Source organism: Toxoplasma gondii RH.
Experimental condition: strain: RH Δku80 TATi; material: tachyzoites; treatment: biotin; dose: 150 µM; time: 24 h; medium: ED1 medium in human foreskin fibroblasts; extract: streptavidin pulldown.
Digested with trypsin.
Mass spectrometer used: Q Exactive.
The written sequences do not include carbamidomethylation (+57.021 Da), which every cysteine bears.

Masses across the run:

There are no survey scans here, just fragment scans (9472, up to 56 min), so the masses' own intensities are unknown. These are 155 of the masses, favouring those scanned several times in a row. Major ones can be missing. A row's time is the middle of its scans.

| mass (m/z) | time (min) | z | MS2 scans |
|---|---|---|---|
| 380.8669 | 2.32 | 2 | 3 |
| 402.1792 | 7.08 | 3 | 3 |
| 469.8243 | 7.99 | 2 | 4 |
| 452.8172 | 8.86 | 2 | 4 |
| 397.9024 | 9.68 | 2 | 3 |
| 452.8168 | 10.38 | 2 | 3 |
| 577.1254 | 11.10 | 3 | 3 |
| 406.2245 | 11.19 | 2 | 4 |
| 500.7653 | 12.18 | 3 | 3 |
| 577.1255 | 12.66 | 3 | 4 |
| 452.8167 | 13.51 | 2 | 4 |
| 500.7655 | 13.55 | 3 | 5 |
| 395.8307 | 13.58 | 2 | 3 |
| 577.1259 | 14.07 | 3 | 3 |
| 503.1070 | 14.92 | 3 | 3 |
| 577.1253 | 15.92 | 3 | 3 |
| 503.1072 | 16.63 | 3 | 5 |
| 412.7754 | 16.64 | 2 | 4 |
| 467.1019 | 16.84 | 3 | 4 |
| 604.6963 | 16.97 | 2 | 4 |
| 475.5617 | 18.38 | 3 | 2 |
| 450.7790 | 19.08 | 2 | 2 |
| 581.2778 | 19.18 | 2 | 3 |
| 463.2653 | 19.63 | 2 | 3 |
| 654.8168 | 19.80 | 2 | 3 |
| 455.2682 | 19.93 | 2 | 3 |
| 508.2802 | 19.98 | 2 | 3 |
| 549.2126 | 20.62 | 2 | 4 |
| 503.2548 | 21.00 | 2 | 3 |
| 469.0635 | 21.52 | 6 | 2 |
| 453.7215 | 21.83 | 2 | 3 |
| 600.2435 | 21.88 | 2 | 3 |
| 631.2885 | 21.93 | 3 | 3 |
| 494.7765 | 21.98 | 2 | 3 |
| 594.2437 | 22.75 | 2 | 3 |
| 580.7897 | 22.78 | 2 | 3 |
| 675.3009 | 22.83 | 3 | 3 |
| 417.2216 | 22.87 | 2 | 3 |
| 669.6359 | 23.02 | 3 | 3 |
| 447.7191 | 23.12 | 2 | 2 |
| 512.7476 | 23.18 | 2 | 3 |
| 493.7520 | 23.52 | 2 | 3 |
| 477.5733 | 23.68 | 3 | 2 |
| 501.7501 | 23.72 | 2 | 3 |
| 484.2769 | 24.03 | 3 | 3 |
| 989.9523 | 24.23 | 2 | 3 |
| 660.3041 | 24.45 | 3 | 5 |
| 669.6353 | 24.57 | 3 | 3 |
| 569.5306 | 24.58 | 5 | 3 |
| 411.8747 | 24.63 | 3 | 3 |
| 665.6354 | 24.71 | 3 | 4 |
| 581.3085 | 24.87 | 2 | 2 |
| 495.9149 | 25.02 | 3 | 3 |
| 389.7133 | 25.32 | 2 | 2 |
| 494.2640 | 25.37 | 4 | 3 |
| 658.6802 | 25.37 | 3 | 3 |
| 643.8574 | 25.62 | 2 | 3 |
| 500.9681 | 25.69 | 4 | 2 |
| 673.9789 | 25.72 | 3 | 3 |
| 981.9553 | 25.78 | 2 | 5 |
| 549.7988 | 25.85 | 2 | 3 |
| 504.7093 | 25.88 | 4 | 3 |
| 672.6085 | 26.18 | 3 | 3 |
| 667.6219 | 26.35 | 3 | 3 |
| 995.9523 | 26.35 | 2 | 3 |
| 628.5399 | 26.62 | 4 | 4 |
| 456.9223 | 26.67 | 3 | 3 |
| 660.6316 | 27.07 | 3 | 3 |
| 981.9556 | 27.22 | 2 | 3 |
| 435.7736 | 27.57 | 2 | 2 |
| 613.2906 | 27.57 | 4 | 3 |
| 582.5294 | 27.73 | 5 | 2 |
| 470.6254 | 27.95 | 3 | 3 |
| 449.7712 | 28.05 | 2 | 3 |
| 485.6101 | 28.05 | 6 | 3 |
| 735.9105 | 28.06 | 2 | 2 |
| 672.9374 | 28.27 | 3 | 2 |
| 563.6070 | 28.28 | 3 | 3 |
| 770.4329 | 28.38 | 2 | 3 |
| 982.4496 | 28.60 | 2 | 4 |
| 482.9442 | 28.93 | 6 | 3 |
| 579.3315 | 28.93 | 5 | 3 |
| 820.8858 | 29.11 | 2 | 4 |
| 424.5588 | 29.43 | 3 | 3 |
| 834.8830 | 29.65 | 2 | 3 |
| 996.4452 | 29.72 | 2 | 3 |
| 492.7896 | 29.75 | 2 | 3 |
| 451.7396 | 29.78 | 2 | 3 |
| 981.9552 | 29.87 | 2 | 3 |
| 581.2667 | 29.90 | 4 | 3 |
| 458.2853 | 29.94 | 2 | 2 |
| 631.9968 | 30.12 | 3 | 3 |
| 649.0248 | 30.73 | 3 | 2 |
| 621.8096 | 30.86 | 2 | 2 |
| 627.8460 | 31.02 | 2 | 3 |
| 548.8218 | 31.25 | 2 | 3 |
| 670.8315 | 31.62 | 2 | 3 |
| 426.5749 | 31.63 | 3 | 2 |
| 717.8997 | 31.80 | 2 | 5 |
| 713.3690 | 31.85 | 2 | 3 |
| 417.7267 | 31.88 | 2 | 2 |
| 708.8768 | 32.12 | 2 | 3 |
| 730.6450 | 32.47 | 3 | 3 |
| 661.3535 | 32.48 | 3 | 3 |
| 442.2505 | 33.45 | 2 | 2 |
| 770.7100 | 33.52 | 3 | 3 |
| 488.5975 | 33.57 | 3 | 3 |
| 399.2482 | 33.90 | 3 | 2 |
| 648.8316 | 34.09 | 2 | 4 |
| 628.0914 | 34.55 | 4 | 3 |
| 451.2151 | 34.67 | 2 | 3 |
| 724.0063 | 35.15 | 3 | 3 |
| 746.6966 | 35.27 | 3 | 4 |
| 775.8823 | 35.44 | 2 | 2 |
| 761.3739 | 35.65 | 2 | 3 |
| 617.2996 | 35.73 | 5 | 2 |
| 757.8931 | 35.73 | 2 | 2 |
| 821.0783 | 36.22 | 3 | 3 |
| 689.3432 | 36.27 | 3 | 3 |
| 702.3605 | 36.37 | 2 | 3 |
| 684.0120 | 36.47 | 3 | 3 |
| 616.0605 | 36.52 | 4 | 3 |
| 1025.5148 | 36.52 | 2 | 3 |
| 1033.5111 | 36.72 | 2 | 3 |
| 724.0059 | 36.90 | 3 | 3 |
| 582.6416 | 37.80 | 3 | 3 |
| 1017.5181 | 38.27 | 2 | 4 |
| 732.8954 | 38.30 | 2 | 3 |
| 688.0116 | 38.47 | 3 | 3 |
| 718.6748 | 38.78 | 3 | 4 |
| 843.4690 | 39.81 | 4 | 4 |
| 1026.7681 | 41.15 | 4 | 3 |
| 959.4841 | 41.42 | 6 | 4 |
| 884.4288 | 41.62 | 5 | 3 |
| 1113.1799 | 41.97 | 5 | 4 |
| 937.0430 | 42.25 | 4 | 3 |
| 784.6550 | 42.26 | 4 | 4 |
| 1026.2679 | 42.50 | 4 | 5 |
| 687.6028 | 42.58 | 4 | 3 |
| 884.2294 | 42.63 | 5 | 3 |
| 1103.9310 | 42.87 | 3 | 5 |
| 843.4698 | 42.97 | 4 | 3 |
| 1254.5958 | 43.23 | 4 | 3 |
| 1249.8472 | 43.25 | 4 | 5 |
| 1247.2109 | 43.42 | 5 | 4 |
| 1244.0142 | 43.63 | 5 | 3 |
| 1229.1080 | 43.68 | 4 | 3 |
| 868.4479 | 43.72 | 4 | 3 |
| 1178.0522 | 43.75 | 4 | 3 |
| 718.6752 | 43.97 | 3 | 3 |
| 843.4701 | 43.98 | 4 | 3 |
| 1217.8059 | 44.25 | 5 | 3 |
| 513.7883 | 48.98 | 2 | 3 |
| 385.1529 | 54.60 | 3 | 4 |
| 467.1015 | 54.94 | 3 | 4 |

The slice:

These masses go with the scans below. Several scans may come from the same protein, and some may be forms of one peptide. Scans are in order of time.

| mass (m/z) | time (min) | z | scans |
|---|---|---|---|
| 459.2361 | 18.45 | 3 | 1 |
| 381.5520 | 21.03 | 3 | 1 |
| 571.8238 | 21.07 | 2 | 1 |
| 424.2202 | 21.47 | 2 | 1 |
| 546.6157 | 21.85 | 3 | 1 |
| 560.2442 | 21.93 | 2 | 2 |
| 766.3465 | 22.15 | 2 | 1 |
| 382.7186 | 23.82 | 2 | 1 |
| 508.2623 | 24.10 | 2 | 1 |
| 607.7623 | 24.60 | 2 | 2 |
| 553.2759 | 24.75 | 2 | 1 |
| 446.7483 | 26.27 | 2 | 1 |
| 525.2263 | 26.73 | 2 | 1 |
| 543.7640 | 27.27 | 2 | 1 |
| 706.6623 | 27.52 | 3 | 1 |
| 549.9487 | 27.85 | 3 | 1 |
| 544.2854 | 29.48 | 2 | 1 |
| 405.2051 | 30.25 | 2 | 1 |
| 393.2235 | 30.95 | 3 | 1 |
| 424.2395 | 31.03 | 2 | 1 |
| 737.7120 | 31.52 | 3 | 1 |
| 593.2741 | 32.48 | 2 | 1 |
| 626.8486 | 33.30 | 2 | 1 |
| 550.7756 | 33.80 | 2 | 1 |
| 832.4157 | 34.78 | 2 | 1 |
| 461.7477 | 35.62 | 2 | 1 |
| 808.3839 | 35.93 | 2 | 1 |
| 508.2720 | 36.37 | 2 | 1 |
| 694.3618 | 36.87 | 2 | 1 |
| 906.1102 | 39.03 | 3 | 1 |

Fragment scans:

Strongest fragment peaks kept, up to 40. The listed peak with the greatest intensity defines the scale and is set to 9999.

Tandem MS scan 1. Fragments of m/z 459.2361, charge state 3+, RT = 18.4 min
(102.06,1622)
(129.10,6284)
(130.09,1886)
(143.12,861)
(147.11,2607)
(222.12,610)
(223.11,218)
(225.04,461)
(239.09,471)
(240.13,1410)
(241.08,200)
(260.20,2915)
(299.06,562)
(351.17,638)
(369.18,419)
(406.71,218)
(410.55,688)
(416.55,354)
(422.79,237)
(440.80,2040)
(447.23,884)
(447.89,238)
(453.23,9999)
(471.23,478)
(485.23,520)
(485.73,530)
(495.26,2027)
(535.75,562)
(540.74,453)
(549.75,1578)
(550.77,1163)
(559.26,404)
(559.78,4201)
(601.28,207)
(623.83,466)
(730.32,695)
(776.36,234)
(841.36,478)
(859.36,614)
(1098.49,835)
Marked peaks: no assignments
First choice: no confident match

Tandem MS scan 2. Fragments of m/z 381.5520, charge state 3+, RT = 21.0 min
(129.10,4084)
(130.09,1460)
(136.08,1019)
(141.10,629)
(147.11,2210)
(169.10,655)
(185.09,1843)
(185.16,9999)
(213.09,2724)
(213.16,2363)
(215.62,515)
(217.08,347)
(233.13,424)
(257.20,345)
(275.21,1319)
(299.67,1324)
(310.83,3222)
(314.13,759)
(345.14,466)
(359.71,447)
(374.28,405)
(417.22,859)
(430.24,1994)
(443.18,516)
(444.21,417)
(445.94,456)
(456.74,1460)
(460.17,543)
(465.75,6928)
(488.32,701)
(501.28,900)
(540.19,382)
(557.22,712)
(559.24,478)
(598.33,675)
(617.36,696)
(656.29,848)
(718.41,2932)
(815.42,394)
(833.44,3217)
Marked peaks: 129.10 = y1-H2O | 130.09 = y1-NH3 | 147.11 = y1 | 185.09 = internal PD-CO | 185.16 = a2 | 213.09 = internal PD | 213.16 = b2 | 217.08 = internal DT | 257.20 = y2-H2O | 275.21 = y2 | 310.83 = y8^3+ | 314.13 = internal PDT | 345.14 = internal TEN | 359.71 = y6^2+ | 374.28 = y3 | 417.22 = y7^2+ | 443.18 = internal PDTE | 444.21 = internal TENV | 456.74 = y8-H2O^2+ | 460.17 = internal DTEN | 465.75 = y8^2+ | 488.32 = y4 | 557.22 = internal PDTEN | 617.36 = y5 | 656.29 = internal PDTENV | 718.41 = y6 | 815.42 = y7-H2O | 833.44 = y7
First choice: VLPDTENVKK (almost certain, 99%)
Source protein: Uncharacterized protein (BN1205_038970, B9PXV0)

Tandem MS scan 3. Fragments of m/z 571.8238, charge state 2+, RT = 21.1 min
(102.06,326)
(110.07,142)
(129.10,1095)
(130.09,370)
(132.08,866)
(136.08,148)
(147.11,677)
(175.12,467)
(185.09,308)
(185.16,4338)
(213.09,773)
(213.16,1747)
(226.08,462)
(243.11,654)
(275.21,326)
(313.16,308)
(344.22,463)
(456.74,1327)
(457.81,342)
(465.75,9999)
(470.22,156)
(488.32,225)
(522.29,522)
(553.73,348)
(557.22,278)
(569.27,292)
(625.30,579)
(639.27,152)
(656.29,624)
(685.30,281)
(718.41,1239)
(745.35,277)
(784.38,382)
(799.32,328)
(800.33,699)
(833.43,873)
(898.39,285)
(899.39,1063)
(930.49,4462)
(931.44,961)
The same neutral mass as scan 2, in a different charge state and at about the same time. Shared peaks include scan 2's b2, y1, y2, y4, y6, y7 and y8^2+.
Marked peaks: 102.06 = immonium E | 129.10 = y1-H2O | 130.09 = y1-NH3 | 147.11 = y1 | 185.09 = internal PD-CO | 185.16 = a2 | 213.09 = internal PD | 213.16 = b2 | 275.21 = y2 | 456.74 = y8-H2O^2+ | 465.75 = y8^2+ | 488.32 = y4 | 522.29 = y9^2+ | 557.22 = internal PDTEN | 656.29 = internal PDTENV | 718.41 = y6 | 833.43 = y7 | 930.49 = y8
First choice: VLPDTENVKK (almost certain, 99%)
Source protein: Uncharacterized protein (BN1205_038970, B9PXV0)

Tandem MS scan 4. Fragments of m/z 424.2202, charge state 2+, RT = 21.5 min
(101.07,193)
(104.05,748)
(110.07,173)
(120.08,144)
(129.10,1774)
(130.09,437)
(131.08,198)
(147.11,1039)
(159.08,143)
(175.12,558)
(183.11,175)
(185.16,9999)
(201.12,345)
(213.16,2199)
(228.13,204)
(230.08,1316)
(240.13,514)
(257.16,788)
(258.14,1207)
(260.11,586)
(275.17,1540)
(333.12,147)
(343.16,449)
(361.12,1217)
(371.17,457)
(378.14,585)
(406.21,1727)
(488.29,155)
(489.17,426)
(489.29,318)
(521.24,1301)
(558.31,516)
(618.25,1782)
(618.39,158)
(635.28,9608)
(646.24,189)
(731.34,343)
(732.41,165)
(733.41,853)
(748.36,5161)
Marked peaks: 101.07 = immonium Q | 104.05 = immonium M | 129.10 = y1-H2O | 130.09 = y1-NH3 | 147.11 = y1 | 185.16 = a2 | 213.16 = b2 | 228.13 = internal LN | 230.08 = internal ND | 257.16 = y2-H2O | 258.14 = y2-NH3 | 260.11 = internal MQ | 275.17 = y2 | 343.16 = internal LND | 361.12 = internal NDM | 406.21 = y3 | 489.17 = internal NDMQ | 521.24 = y4 | 618.25 = y5-NH3 | 635.28 = y5 | 731.34 = y6-NH3 | 748.36 = y6
First choice: VLNDMQK (almost certain, 99%)
Source protein: Uncharacterized protein (BN1205_038970, B9PXV0)

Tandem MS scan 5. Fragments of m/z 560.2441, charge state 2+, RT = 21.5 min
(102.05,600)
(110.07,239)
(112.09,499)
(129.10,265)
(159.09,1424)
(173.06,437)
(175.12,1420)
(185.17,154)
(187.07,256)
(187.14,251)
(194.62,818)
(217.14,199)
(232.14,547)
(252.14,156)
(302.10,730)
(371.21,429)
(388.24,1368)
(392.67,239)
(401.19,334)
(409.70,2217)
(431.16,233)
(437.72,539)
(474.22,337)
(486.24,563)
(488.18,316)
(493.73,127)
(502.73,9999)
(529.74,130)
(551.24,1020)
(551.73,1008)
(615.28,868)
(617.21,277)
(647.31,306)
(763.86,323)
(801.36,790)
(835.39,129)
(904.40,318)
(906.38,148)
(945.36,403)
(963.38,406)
Marked peaks: 102.05 = a1 | 112.09 = immonium R-NH3 | 159.09 = immonium W | 175.12 = y1 | 187.07 = b2 | 232.14 = y2 | 252.14 = y4^2+ | 302.10 = b3 | 401.19 = y6-NH3^2+ | 409.70 = y6^2+ | 486.24 = y4-NH3 | 488.18 = internal GDEW | 551.24 = precursor-H2O^2+ | 551.73 = precursor-NH3^2+ | 617.21 = b5 | 801.36 = y6-NH3 | 945.36 = b8
First choice: EGDEWRDGR (about even, 40%); else EGDEWDRGR (less likely, 20%)
These differ by one swap of neighbours.
Source protein: Helicase associated domain-containing protein (BN1205_030860, V4Z748), if the peptide is right

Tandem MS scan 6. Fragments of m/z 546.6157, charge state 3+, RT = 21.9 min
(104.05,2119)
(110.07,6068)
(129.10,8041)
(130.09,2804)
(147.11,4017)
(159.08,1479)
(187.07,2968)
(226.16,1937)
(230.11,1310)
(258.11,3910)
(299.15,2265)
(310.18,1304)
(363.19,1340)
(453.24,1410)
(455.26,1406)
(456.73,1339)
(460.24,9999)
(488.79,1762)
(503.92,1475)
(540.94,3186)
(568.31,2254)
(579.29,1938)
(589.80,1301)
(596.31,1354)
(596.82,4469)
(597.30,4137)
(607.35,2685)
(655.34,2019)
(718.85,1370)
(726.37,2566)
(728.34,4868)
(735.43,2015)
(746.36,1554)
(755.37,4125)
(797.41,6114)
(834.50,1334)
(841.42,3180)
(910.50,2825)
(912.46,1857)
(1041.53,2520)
Marked peaks: 104.05 = immonium M | 110.07 = immonium H | 129.10 = y1-H2O | 130.09 = y1-NH3 | 147.11 = y1 | 226.16 = b2 | 230.11 = internal TQ | 299.15 = y5^2+ | 310.18 = b3-NH3 | 363.19 = y3 | 455.26 = b4 | 456.73 = y8^2+ | 460.24 = y4 | 503.92 = y14^3+ | 540.94 = precursor-NH3^3+ | 579.29 = y5-H2O | 589.80 = b11^2+ | 597.30 = y5 | 655.34 = b6 | 726.37 = b7 | 728.34 = y6 | 746.36 = b14^2+ | 755.37 = y14^2+ | 797.41 = b8 | 841.42 = y7 | 910.50 = b9 | 912.46 = y8 | 1041.53 = b10
First choice: KPTQAEAALMHPSEK (almost certain, 99%)
Source protein: Clathrin heavy chain (BN1205_084360, B9PTE8)

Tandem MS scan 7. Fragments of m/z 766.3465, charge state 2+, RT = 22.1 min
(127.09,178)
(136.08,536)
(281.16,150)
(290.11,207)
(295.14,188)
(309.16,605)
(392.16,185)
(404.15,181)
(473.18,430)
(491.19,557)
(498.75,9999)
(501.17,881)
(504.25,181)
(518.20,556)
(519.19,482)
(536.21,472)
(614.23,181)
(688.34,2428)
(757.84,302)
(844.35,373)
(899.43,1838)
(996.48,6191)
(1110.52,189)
Marked peaks: 136.08 = immonium Y | 290.11 = b3-H2O | 309.16 = internal NPP | 392.16 = internal YGGN | 404.15 = b5-H2O | 498.75 = y11^2+ | 504.25 = y6 | 518.20 = b6-H2O | 519.19 = b6-NH3 | 536.21 = b6 | 688.34 = y8 | 757.84 = precursor-NH3^2+ | 844.35 = b9 | 899.43 = y10 | 996.48 = y11 | 1110.52 = y12
First choice: GSYGGNPPNPSGGSAGR (highly likely, 90%)
Source protein: DUF74 family protein (TGVEG_211300, V4Z6P3)

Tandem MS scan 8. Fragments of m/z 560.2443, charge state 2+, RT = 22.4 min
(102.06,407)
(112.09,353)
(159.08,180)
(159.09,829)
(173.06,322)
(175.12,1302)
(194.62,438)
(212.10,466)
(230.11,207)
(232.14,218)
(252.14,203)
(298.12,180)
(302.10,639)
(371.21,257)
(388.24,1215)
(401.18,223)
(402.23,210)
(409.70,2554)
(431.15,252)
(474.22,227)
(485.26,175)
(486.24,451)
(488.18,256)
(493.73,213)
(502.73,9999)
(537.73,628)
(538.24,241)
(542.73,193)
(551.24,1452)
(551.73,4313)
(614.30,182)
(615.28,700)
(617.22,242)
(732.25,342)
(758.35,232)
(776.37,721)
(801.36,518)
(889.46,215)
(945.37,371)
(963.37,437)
Marked peaks: 102.06 = a1 | 112.09 = immonium R-NH3 | 159.08 = a2 | 159.09 = immonium W | 173.06 = internal GD | 175.12 = y1 | 232.14 = y2 | 252.14 = y4^2+ | 302.10 = b3 | 371.21 = y3-NH3 | 388.24 = y3 | 401.18 = y6-NH3^2+ | 409.70 = y6^2+ | 431.15 = internal DEW | 486.24 = y4-NH3 | 488.18 = internal GDEW | 551.24 = precursor-H2O^2+ | 551.73 = precursor-NH3^2+ | 617.22 = b5 | 732.25 = b6 | 801.36 = y6-NH3 | 945.37 = b8
First choice: EGDEWDRGR (less likely, 30%); else EGDEWRDGR (less likely, 10%)
These differ by one swap of neighbours.

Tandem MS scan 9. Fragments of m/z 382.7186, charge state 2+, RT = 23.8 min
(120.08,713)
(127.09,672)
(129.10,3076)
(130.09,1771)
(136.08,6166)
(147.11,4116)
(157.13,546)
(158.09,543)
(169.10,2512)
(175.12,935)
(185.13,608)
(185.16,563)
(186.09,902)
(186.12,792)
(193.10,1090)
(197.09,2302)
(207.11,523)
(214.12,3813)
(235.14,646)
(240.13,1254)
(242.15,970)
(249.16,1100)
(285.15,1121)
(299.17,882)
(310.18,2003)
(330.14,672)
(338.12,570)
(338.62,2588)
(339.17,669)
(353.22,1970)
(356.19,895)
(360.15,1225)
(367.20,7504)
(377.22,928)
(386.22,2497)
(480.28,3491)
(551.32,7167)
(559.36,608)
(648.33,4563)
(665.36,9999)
Marked peaks: 129.10 = y1-H2O | 130.09 = y1-NH3 | 136.08 = immonium Y | 147.11 = y1 | 157.13 = internal AL-CO | 158.09 = internal NA-CO | 185.13 = internal AL | 186.09 = internal NA | 186.12 = a2 | 197.09 = b2-NH3 | 214.12 = b2 | 242.15 = internal ALG | 285.15 = b3 | 299.17 = internal NAL | 310.18 = y2 | 356.19 = internal NALG | 367.20 = y3 | 480.28 = y4 | 551.32 = y5 | 648.33 = y6-NH3 | 665.36 = y6
First choice: VNALGYK (almost certain, 99%)
Source protein: Uncharacterized protein (BN1205_038970, B9PXV0)

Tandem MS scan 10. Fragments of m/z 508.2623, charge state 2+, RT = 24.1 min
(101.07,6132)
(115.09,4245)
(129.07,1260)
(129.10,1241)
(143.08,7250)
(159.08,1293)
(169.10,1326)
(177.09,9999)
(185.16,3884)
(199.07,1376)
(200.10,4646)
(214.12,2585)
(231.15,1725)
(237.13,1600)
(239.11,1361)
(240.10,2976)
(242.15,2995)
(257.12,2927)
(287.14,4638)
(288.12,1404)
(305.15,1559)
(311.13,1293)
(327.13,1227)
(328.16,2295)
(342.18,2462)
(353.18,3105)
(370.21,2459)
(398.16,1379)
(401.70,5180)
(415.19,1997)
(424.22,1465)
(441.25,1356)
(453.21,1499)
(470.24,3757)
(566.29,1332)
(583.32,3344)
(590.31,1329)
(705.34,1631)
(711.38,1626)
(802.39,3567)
Marked peaks: 101.07 = immonium Q | 115.09 = a2 | 143.08 = b2 | 159.08 = y2-H2O | 177.09 = y2 | 200.10 = internal AQ | 214.12 = b3 | 242.15 = internal QL | 257.12 = internal QQ | 287.14 = y3-H2O | 288.12 = y3-NH3 | 305.15 = y3 | 328.16 = internal AQQ | 342.18 = b4 | 370.21 = internal QQL | 415.19 = y4-H2O | 441.25 = internal AQQL | 453.21 = b5-NH3 | 470.24 = b5 | 566.29 = b6-NH3 | 583.32 = b6 | 711.38 = b7
First choice: AAAQQLQQSA (almost certain, 99%)
Source protein: Uncharacterized protein (BN1205_038970, B9PXV0)

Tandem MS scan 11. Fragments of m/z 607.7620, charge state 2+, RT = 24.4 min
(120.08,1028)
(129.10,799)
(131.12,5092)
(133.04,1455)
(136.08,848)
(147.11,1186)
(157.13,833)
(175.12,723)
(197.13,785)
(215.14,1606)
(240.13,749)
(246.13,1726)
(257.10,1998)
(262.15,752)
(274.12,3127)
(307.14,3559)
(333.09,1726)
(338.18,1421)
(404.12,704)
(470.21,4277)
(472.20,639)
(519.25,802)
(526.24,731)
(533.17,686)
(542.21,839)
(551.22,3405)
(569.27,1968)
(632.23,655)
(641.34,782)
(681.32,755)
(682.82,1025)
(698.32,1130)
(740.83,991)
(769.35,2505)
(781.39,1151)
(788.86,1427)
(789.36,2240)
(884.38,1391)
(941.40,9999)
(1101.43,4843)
Marked peaks: 129.10 = y1-H2O | 133.04 = immonium C(cam) | 136.08 = immonium Y | 147.11 = y1 | 246.13 = a2 | 274.12 = b2 | 307.14 = y2 | 333.09 = internal CGD | 404.12 = internal CGDA | 470.21 = y3 | 542.21 = y9-H2O^2+ | 551.22 = y9^2+ | 569.27 = y4 | 698.32 = y5 | 769.35 = y6 | 884.38 = y7 | 941.40 = y8 | 1101.43 = y9
First choice: ICGDAEVYCK (almost certain, 99%)
Source protein: Nucleolar protein 56 (BN1205_004330, B9PPQ9)

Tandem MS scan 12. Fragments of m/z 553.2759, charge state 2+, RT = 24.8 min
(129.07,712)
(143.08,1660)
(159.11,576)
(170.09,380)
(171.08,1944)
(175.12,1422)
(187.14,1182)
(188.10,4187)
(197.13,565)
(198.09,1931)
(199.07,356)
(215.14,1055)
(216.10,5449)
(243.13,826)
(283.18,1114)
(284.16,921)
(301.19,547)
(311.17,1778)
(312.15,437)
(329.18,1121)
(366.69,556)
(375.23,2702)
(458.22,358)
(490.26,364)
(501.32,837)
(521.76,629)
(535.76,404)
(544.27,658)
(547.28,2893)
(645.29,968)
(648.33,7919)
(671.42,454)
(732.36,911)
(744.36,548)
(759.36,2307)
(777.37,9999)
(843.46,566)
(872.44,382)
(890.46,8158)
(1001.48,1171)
Marked peaks: 175.12 = y1 | 187.14 = internal TL-CO | 188.10 = a2 | 197.13 = internal TL-H2O | 198.09 = b2-H2O | 199.07 = b2-NH3 | 215.14 = internal TL | 216.10 = b2 | 243.13 = internal LE | 301.19 = a3 | 311.17 = b3-H2O | 329.18 = b3 | 375.23 = y3 | 458.22 = b4 | 490.26 = y4 | 544.27 = precursor-H2O^2+ | 547.28 = y5 | 648.33 = y6 | 759.36 = y7-H2O | 777.37 = y7 | 872.44 = y8-H2O | 890.46 = y8
First choice: NTLETGDSLR (almost certain, 99%)
Source protein: Uncharacterized protein (BN1205_038970, B9PXV0)

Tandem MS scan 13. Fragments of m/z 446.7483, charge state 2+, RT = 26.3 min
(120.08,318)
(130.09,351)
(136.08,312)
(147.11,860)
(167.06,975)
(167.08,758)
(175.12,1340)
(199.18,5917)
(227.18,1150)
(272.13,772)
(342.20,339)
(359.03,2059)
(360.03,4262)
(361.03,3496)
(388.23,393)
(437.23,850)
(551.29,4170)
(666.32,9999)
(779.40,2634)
Marked peaks: 136.08 = immonium Y | 175.12 = y1 | 199.18 = a2 | 227.18 = b2 | 272.13 = y2-NH3 | 342.20 = b3 | 388.23 = y3 | 551.29 = y4 | 666.32 = y5 | 779.40 = y6
First choice: IIDYVNR (almost certain, 99%)
Source protein: Clathrin heavy chain (BN1205_084360, B9PTE8)

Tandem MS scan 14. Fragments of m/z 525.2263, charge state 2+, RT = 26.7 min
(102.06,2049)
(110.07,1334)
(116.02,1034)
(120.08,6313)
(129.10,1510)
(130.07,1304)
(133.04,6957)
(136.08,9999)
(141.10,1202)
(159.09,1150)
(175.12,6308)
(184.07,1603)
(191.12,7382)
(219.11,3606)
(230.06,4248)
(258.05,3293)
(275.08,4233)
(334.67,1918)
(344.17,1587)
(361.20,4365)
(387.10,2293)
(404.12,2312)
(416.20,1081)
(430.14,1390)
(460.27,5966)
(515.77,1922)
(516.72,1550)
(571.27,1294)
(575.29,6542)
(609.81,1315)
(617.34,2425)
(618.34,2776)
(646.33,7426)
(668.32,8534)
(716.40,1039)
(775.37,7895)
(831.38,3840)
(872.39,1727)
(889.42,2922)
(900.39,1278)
Marked peaks: 102.06 = immonium E | 133.04 = a1 | 159.09 = immonium W | 175.12 = y1 | 258.05 = b2-NH3 | 275.08 = b2 | 344.17 = y2-NH3 | 361.20 = y2 | 387.10 = b3-NH3 | 404.12 = b3 | 460.27 = y3 | 516.72 = precursor-NH3^2+ | 575.29 = y4 | 646.33 = y5 | 775.37 = y6 | 872.39 = y7-NH3 | 889.42 = y7
First choice: CNEADVWR (almost certain, 99%)
Source protein: Clathrin heavy chain (BN1205_084360, B9PTE8)

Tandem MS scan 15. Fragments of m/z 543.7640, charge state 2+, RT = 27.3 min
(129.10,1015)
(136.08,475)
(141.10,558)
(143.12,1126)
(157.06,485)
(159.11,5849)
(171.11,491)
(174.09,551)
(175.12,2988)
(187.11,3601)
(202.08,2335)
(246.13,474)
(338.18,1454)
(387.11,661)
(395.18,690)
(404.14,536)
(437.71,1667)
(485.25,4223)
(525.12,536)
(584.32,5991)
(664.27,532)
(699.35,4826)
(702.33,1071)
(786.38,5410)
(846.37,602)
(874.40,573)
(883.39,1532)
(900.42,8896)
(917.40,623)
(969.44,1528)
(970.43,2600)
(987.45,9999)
Marked peaks: 136.08 = immonium Y | 159.11 = a2 | 174.09 = internal SN-CO | 175.12 = y1 | 187.11 = b2 | 202.08 = internal SN | 338.18 = y2 | 404.14 = internal SNSD | 485.25 = y3 | 584.32 = y4 | 699.35 = y5 | 786.38 = y6 | 883.39 = y7-NH3 | 900.42 = y7 | 969.44 = y8-H2O | 970.43 = y8-NH3 | 987.45 = y8
First choice: VSNSDVFYR (almost certain, 99%)
Source protein: Clathrin heavy chain (BN1205_084360, B9PTE8)

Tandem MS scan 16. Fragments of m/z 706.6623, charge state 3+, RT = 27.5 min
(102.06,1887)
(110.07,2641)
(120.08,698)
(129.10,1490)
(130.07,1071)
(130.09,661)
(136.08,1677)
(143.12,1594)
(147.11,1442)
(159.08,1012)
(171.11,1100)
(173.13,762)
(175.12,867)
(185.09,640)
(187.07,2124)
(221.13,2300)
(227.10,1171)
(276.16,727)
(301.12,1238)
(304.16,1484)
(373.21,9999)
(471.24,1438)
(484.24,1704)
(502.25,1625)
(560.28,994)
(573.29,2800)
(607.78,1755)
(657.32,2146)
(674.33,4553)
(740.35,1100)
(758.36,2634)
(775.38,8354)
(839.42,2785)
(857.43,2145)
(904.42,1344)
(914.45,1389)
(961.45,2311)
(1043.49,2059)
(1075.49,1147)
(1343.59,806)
Marked peaks: 102.06 = immonium E | 110.07 = immonium H | 129.10 = y1-H2O | 130.09 = y1-NH3 | 136.08 = immonium Y | 143.12 = a2 | 147.11 = y1 | 159.08 = internal GE-CO | 171.11 = b2 | 187.07 = internal GE | 227.10 = internal EP | 276.16 = y2 | 301.12 = internal GEN | 373.21 = y3 | 471.24 = b4 | 484.24 = y4-H2O | 502.25 = y4 | 573.29 = y5 | 607.78 = b11^2+ | 657.32 = b5 | 674.33 = y6 | 740.35 = b6-H2O | 758.36 = b6 | 775.38 = y7 | 839.42 = b7-H2O | 857.43 = b7 | 904.42 = y8 | 914.45 = b8 | 961.45 = y9 | 1043.49 = b9 | 1075.49 = y10 | 1343.59 = b12
First choice: AVYHWTVGENGETTAEPEK (almost certain, 99%)
Source protein: Clathrin heavy chain (BN1205_084360, B9PTE8)

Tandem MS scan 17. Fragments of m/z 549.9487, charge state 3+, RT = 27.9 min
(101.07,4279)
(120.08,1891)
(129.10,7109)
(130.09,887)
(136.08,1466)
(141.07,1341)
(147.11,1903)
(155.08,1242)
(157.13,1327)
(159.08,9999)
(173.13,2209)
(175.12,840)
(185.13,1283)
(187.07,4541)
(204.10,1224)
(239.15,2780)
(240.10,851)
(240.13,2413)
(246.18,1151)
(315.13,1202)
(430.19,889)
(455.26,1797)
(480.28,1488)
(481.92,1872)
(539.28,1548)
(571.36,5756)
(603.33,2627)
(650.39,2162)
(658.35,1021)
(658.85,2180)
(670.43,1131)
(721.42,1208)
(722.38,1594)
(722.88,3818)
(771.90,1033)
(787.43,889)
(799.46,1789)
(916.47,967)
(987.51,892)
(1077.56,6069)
Marked peaks: 101.07 = immonium Q | 120.08 = immonium F | 129.10 = y1-H2O | 130.09 = y1-NH3 | 147.11 = y1 | 155.08 = internal PG | 159.08 = a2 | 187.07 = b2 | 246.18 = y2 | 315.13 = b3 | 480.28 = y4 | 539.28 = y11^2+ | 603.33 = y12^2+ | 650.39 = y6 | 658.35 = y13-H2O^2+ | 658.85 = y13-NH3^2+ | 721.42 = y7 | 722.38 = y14-H2O^2+ | 722.88 = y14-NH3^2+ | 1077.56 = y11
First choice: DAQQKPGSDAVASFVK (almost certain, 99%)
Source protein: RNA helicase-1 (BN1205_105920, B6KVH6)

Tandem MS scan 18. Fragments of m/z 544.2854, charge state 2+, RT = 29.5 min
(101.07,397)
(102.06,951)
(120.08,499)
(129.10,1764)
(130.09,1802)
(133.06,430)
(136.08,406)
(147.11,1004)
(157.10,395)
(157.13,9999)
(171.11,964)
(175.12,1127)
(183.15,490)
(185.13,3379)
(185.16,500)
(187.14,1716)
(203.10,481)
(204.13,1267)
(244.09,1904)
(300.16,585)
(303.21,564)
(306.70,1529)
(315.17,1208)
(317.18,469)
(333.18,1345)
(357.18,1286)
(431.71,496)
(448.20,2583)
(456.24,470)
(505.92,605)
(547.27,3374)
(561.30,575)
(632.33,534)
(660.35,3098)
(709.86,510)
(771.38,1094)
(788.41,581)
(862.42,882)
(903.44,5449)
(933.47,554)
Marked peaks: 101.07 = immonium Q | 102.06 = immonium E | 129.10 = y1-H2O | 130.09 = y1-NH3 | 147.11 = y1 | 157.13 = a2 | 185.13 = b2 | 204.13 = y2 | 244.09 = internal DQ | 300.16 = b3 | 315.17 = y3-H2O | 333.18 = y3 | 357.18 = internal LDQ | 448.20 = y4 | 456.24 = internal DQLV | 547.27 = y5 | 660.35 = y6 | 771.38 = y7-NH3 | 788.41 = y7 | 903.44 = y8
First choice: ALDQLVDEGK (almost certain, 99%)
Source protein: Uncharacterized protein (BN1205_038970, B9PXV0)

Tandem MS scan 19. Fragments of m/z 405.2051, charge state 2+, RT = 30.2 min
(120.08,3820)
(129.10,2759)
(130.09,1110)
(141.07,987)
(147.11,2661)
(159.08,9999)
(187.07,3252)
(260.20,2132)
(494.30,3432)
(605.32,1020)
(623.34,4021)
Marked peaks: 120.08 = immonium F | 129.10 = y1-H2O | 130.09 = y1-NH3 | 147.11 = y1 | 159.08 = a2 | 187.07 = b2 | 260.20 = y2 | 494.30 = y4 | 605.32 = y5-H2O | 623.34 = y5
First choice: DAESFLK (almost certain, 99%)
Source protein: Clathrin heavy chain (BN1205_084360, B9PTE8)

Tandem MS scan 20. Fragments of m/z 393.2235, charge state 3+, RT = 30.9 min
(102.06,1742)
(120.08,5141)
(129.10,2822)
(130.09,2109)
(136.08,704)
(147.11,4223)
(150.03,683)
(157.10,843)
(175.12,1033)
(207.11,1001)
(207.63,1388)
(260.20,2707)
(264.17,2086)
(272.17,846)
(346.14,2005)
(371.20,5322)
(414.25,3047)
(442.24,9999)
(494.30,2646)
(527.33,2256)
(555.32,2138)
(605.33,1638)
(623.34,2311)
Marked peaks: 102.06 = immonium E | 120.08 = b2-NH3^2+ | 129.10 = y1-H2O | 130.09 = y1-NH3 | 147.11 = y1 | 260.20 = y2 | 371.20 = b3 | 414.25 = a4 | 442.24 = b4 | 494.30 = y4 | 527.33 = a5 | 555.32 = b5 | 605.33 = y5-H2O | 623.34 = y5
First choice: VRDAIESFLK (almost certain, 99%)
Source protein: Clathrin heavy chain (BN1205_084360, B9PTE8)

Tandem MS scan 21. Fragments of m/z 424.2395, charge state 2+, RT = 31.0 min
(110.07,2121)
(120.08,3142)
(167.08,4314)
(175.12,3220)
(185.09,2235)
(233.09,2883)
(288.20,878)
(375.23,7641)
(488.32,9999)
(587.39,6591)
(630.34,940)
Marked peaks: 175.12 = y1 | 233.09 = a2 | 288.20 = y2 | 375.23 = y3 | 488.32 = y4 | 587.39 = y5
First choice: EMVLSIR (almost certain, 99%)
Source protein: Uncharacterized protein (BN1205_038970, B9PXV0)

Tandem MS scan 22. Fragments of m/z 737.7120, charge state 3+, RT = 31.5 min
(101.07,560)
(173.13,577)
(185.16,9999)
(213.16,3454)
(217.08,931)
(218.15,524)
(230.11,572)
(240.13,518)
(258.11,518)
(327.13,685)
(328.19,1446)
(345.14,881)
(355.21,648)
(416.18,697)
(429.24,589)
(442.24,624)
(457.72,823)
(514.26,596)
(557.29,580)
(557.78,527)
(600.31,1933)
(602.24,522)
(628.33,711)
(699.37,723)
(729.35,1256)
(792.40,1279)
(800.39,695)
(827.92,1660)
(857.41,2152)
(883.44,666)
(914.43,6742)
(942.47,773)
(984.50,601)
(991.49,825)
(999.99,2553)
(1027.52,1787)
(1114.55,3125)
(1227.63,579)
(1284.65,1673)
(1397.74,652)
Marked peaks: 101.07 = immonium Q | 185.16 = a2 | 213.16 = b2 | 217.08 = internal DT | 218.15 = y2 | 230.11 = internal TQ | 258.11 = internal AGE | 327.13 = internal DTQ-H2O | 328.19 = b3 | 345.14 = internal DTQ | 355.21 = y3 | 416.18 = internal DTQA | 429.24 = b4 | 442.24 = y4 | 457.72 = y10^2+ | 514.26 = y11^2+ | 557.29 = b5 | 557.78 = y12^2+ | 600.31 = y6 | 628.33 = b6 | 699.37 = y15^2+ | 729.35 = y7 | 792.40 = y17^2+ | 800.39 = y8 | 827.92 = y18^2+ | 857.41 = y9 | 883.44 = y19-NH3^2+ | 914.43 = y10 | 942.47 = y20^2+ | 984.50 = b10 | 999.99 = y21^2+ | 1027.52 = y11 | 1114.55 = y12 | 1227.63 = y13 | 1284.65 = y14 | 1397.74 = y15
First choice: VIDTQAGELGLSLGGAEGTSHAK (almost certain, 99%)
Source protein: Uncharacterized protein (BN1205_038970, B9PXV0)

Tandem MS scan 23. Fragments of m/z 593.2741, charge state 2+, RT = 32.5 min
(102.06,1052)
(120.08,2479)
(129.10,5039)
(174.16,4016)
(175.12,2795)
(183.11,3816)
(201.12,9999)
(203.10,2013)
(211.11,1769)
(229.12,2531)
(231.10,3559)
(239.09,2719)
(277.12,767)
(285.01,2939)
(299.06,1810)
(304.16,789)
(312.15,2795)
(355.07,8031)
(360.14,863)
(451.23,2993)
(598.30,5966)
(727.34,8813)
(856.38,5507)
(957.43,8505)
Marked peaks: 102.06 = a1 | 120.08 = immonium F | 175.12 = y1 | 201.12 = a2 | 203.10 = internal TE-CO | 211.11 = b2-H2O | 229.12 = b2 | 231.10 = internal TE | 277.12 = internal EF | 304.16 = y2 | 312.15 = b3-H2O | 360.14 = internal TEE | 451.23 = y3 | 598.30 = y4 | 727.34 = y5 | 856.38 = y6 | 957.43 = y7
First choice: EVTEEFFER (almost certain, 99%)
Source protein: RNA helicase-1 (BN1205_105920, B6KVH6)

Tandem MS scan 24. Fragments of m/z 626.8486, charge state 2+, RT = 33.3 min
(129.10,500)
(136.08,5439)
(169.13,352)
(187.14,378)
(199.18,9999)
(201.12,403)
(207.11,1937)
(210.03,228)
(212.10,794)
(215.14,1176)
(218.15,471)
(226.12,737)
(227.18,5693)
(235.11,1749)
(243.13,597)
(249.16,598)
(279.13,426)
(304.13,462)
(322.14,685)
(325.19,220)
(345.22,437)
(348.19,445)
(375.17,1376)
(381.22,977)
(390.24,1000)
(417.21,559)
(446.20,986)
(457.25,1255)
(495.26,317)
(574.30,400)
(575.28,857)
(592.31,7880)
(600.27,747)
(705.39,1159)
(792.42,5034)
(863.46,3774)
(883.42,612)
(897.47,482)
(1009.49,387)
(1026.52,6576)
Marked peaks: 129.10 = y1-H2O | 136.08 = immonium Y | 199.18 = a2 | 201.12 = y2-NH3 | 207.11 = internal YA-CO | 212.10 = internal PN | 218.15 = y2 | 227.18 = b2 | 235.11 = internal YA | 304.13 = internal YAS-H2O | 322.14 = internal YAS | 325.19 = internal LPN | 348.19 = internal LYA | 375.17 = internal PNY | 381.22 = y3 | 390.24 = b3 | 446.20 = internal PNYA | 495.26 = y4 | 575.28 = y5-NH3 | 592.31 = y5 | 705.39 = y6 | 792.42 = y7 | 863.46 = y8 | 1009.49 = y9-NH3 | 1026.52 = y9
First choice: LLYASLPNYAK (almost certain, 99%)
Source protein: Clathrin heavy chain (BN1205_084360, B9PTE8)

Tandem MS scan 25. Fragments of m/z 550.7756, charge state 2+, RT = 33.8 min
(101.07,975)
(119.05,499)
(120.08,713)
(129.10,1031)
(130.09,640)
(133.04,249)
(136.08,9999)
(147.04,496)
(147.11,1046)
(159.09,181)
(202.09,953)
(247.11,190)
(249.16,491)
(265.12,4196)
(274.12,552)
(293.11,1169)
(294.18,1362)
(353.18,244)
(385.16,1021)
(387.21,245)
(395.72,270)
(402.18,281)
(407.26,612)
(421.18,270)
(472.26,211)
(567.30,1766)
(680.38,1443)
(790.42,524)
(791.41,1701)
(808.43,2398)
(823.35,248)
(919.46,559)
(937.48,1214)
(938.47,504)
Marked peaks: 101.07 = immonium Q | 120.08 = immonium F | 129.10 = y1-H2O | 130.09 = y1-NH3 | 133.04 = immonium C(cam) | 136.08 = immonium Y | 147.11 = y1 | 265.12 = a2 | 274.12 = internal LC | 293.11 = b2 | 294.18 = y2 | 387.21 = internal LCL | 402.18 = internal QLC | 407.26 = y3 | 567.30 = y4 | 680.38 = y5 | 791.41 = y6-NH3 | 808.43 = y6 | 937.48 = y7
First choice: YEQLCLFK (almost certain, 99%)
Source protein: Clathrin heavy chain (BN1205_084360, B9PTE8)

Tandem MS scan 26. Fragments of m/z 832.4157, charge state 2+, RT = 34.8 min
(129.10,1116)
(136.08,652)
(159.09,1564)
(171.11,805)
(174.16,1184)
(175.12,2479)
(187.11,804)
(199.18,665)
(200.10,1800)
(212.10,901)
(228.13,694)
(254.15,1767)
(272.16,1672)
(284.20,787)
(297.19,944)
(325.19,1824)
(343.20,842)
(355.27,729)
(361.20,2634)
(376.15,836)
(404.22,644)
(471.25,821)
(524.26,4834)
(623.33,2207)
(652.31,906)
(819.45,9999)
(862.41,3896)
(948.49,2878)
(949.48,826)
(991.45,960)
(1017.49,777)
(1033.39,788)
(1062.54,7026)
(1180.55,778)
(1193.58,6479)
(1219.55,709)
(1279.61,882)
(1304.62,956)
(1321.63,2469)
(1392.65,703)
Marked peaks: 136.08 = immonium Y | 159.09 = immonium W | 171.11 = b2 | 175.12 = y1 | 200.10 = internal AQ | 254.15 = b3-H2O | 272.16 = b3 | 325.19 = b4-H2O | 343.20 = b4 | 361.20 = y2 | 471.25 = b5 | 524.26 = y3 | 623.33 = y4 | 652.31 = y10-H2O^2+ | 819.45 = y6 | 948.49 = y7 | 1062.54 = y8 | 1193.58 = y9 | 1304.62 = y10-NH3 | 1321.63 = y10 | 1392.65 = y11
First choice: LGTAQMNEPVVYWR (almost certain, 99%)
Source protein: Clathrin heavy chain (BN1205_084360, B9PTE8)

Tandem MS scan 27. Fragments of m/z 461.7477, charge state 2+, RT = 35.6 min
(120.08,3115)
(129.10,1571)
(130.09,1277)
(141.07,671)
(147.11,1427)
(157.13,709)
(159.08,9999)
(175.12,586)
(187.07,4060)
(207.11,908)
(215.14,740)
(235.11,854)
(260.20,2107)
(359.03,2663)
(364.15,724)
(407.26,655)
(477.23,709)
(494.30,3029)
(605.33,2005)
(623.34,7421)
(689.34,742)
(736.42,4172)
Against scan 20, the neutral mass is about 255.17 Da lighter. Recurring here: that scan's y1, y2, y4 and y5. Shifted by that mass: that scan's b4 to 187.07 (b2 here).
Marked peaks: 120.08 = immonium F | 129.10 = y1-H2O | 130.09 = y1-NH3 | 147.11 = y1 | 159.08 = a2 | 187.07 = b2 | 207.11 = internal SF-CO | 235.11 = internal SF | 260.20 = y2 | 364.15 = internal ESF | 407.26 = y3 | 477.23 = internal IESF | 494.30 = y4 | 605.33 = y5-H2O | 623.34 = y5 | 736.42 = y6
First choice: DAIESFLK (almost certain, 99%)
Source protein: Clathrin heavy chain (BN1205_084360, B9PTE8)

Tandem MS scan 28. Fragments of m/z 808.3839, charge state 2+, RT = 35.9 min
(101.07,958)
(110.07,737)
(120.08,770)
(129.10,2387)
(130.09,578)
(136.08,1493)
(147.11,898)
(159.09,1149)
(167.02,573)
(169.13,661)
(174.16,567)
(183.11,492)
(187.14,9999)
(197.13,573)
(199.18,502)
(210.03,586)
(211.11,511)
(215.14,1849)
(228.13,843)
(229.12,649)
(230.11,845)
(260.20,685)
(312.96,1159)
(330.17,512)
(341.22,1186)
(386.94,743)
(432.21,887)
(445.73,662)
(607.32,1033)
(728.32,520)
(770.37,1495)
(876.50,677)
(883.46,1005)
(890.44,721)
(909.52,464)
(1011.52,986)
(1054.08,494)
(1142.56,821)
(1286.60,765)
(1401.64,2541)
Marked peaks: 101.07 = immonium Q | 129.10 = y1-H2O | 130.09 = y1-NH3 | 136.08 = immonium Y | 147.11 = y1 | 187.14 = a2 | 197.13 = b2-H2O | 215.14 = b2 | 229.12 = internal ID | 260.20 = y2 | 330.17 = b3 | 607.32 = y5 | 770.37 = y6 | 883.46 = y7 | 1011.52 = y8 | 1142.56 = y9 | 1286.60 = y11 | 1401.64 = y12
First choice: TIDGSMQLYSMELK (highly likely, 90%)
Source protein: Clathrin heavy chain (BN1205_084360, B9PTE8)

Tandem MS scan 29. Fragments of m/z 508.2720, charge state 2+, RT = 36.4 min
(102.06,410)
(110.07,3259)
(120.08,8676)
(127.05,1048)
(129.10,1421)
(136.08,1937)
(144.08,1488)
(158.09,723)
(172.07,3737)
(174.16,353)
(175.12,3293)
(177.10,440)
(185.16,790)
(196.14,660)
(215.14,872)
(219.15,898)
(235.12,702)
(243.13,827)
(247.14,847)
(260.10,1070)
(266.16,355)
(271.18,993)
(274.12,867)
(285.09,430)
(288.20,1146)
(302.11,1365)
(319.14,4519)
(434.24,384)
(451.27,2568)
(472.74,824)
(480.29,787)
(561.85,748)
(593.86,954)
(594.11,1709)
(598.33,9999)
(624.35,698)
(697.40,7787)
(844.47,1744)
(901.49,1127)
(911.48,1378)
Marked peaks: 120.08 = immonium F | 136.08 = immonium Y | 144.08 = a2 | 158.09 = y1-NH3 | 172.07 = b2 | 175.12 = y1 | 219.15 = internal FV-CO | 247.14 = internal FV | 271.18 = y2-NH3 | 288.20 = y2 | 302.11 = b3-NH3 | 319.14 = b3 | 434.24 = y3-NH3 | 451.27 = y3 | 598.33 = y4 | 697.40 = y5 | 844.47 = y6 | 901.49 = y7
First choice: NGFVFYLR (almost certain, 99%)
Source protein: Uncharacterized protein (BN1205_038970, B9PXV0)

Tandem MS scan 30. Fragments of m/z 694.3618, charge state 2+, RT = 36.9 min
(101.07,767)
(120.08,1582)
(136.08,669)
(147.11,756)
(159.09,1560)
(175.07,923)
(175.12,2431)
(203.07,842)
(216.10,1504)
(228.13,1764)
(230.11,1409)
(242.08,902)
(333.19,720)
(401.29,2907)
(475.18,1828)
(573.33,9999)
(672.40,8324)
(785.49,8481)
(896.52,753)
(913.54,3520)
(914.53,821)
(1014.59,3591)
Marked peaks: 101.07 = immonium Q | 175.07 = a2 | 175.12 = y1 | 203.07 = b2 | 216.10 = internal NT | 230.11 = internal TQ | 242.08 = b3-H2O | 401.29 = y3 | 475.18 = b5 | 573.33 = y5 | 672.40 = y6 | 785.49 = y7 | 896.52 = y8-NH3 | 913.54 = y8 | 1014.59 = y9
First choice: DSGNTQLVGDLLR (almost certain, 99%)
Source protein: Clathrin heavy chain (BN1205_084360, B9PTE8)

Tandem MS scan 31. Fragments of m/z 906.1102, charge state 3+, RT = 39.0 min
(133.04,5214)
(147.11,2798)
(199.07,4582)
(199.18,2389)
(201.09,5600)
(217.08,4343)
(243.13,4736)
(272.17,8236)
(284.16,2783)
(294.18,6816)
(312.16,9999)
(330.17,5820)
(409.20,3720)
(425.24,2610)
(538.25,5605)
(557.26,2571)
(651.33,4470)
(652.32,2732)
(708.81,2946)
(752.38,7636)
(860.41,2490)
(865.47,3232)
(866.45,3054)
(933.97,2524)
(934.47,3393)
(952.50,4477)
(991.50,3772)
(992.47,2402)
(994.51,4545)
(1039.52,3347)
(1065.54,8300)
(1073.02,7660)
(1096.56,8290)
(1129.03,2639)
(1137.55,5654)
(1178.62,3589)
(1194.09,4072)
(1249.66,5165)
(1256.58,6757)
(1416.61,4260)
Marked peaks: 199.07 = b2-H2O | 217.08 = b2 | 243.13 = internal LE | 272.17 = y2 | 312.16 = b3-H2O | 330.17 = b3 | 425.24 = b4-H2O | 652.32 = y5 | 866.45 = y7 | 933.97 = y16^2+ | 934.47 = y16^2+ M+1 | 991.50 = y17^2+ | 994.51 = y8 | 1065.54 = y9 | 1073.02 = y18^2+ | 1129.03 = y19-NH3^2+ | 1137.55 = y19^2+ | 1178.62 = y10 | 1194.09 = y20^2+ | 1249.66 = y11
First choice: ESILEYDNFDQLALAQTLENHPR (almost certain, 99%)
Source protein: Clathrin heavy chain (BN1205_084360, B9PTE8)

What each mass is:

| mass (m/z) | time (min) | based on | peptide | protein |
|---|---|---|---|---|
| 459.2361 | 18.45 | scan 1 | no label | - |
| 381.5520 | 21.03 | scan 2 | VLPDTENVKK | Uncharacterized protein (B9PXV0) |
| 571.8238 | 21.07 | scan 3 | VLPDTENVKK | Uncharacterized protein (B9PXV0) |
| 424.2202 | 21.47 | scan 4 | VLNDMQK | Uncharacterized protein (B9PXV0) |
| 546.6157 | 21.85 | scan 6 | KPTQAEAALMHPSEK | Clathrin heavy chain (B9PTE8) |
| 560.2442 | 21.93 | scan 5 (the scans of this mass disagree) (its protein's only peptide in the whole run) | EGDEWRDGR (only a guess) | Helicase associated domain-containing protein (V4Z748), if the peptide is right (rests on one peptide) |
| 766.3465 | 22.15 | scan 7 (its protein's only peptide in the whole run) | GSYGGNPPNPSGGSAGR | DUF74 family protein (V4Z6P3) (rests on one peptide) |
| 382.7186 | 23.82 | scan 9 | VNALGYK | Uncharacterized protein (B9PXV0) |
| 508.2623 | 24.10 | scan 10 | AAAQQLQQSA | Uncharacterized protein (B9PXV0) |
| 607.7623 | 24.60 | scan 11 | ICGDAEVYCK | Nucleolar protein 56 (B9PPQ9) |
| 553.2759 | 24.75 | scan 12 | NTLETGDSLR | Uncharacterized protein (B9PXV0) |
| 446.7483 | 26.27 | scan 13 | IIDYVNR | Clathrin heavy chain (B9PTE8) |
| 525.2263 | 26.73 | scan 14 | CNEADVWR | Clathrin heavy chain (B9PTE8) |
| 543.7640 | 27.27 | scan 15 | VSNSDVFYR | Clathrin heavy chain (B9PTE8) |
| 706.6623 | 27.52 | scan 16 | AVYHWTVGENGETTAEPEK | Clathrin heavy chain (B9PTE8) |
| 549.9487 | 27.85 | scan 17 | DAQQKPGSDAVASFVK | RNA helicase-1 (B6KVH6) |
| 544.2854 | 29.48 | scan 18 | ALDQLVDEGK | Uncharacterized protein (B9PXV0) |
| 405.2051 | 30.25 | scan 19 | DAESFLK | Clathrin heavy chain (B9PTE8) |
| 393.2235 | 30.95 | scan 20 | VRDAIESFLK | Clathrin heavy chain (B9PTE8) |
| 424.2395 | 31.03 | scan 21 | EMVLSIR | Uncharacterized protein (B9PXV0) |
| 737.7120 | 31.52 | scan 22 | VIDTQAGELGLSLGGAEGTSHAK | Uncharacterized protein (B9PXV0) |
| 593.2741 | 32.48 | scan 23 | EVTEEFFER | RNA helicase-1 (B6KVH6) |
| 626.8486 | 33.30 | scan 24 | LLYASLPNYAK | Clathrin heavy chain (B9PTE8) |
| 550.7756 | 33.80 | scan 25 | YEQLCLFK | Clathrin heavy chain (B9PTE8) |
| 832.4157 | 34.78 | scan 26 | LGTAQMNEPVVYWR | Clathrin heavy chain (B9PTE8) |
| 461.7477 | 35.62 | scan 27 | DAIESFLK | Clathrin heavy chain (B9PTE8) |
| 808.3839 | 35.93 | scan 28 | TIDGSMQLYSMELK | Clathrin heavy chain (B9PTE8) |
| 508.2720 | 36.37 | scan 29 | NGFVFYLR | Uncharacterized protein (B9PXV0) |
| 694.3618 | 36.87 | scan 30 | DSGNTQLVGDLLR | Clathrin heavy chain (B9PTE8) |
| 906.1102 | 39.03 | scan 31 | ESILEYDNFDQLALAQTLENHPR | Clathrin heavy chain (B9PTE8) |

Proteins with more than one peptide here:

- Scans 2, 3, 4, 9, 10, 12, 18, 21, 22 and 29: 9 peptides of Uncharacterized protein (BN1205_038970, B9PXV0). These scans cover residues 71-80, 161-170, 252-274, 297-303, 330-336, 345-351, 384-393, 427-434 and 442-451 of its 451 residues.
- Scans 6, 13, 14, 15, 16, 19, 20, 24, 25, 26, 27, 28, 30 and 31: 14 peptides of Clathrin heavy chain (BN1205_084360, B9PTE8). These scans cover residues 75-89, 116-129, 143-161, 200-213, 919-925, 1072-1078, 1139-1146, 1158-1167, 1255-1265, 1329-1336, 1436-1444, 1520-1542 and 1581-1593 of its 1731 residues.
- Scans 17 and 23: 2 peptides of RNA helicase-1 (BN1205_105920, B6KVH6). These scans cover residues 151-166 and 454-462 of its 479 residues.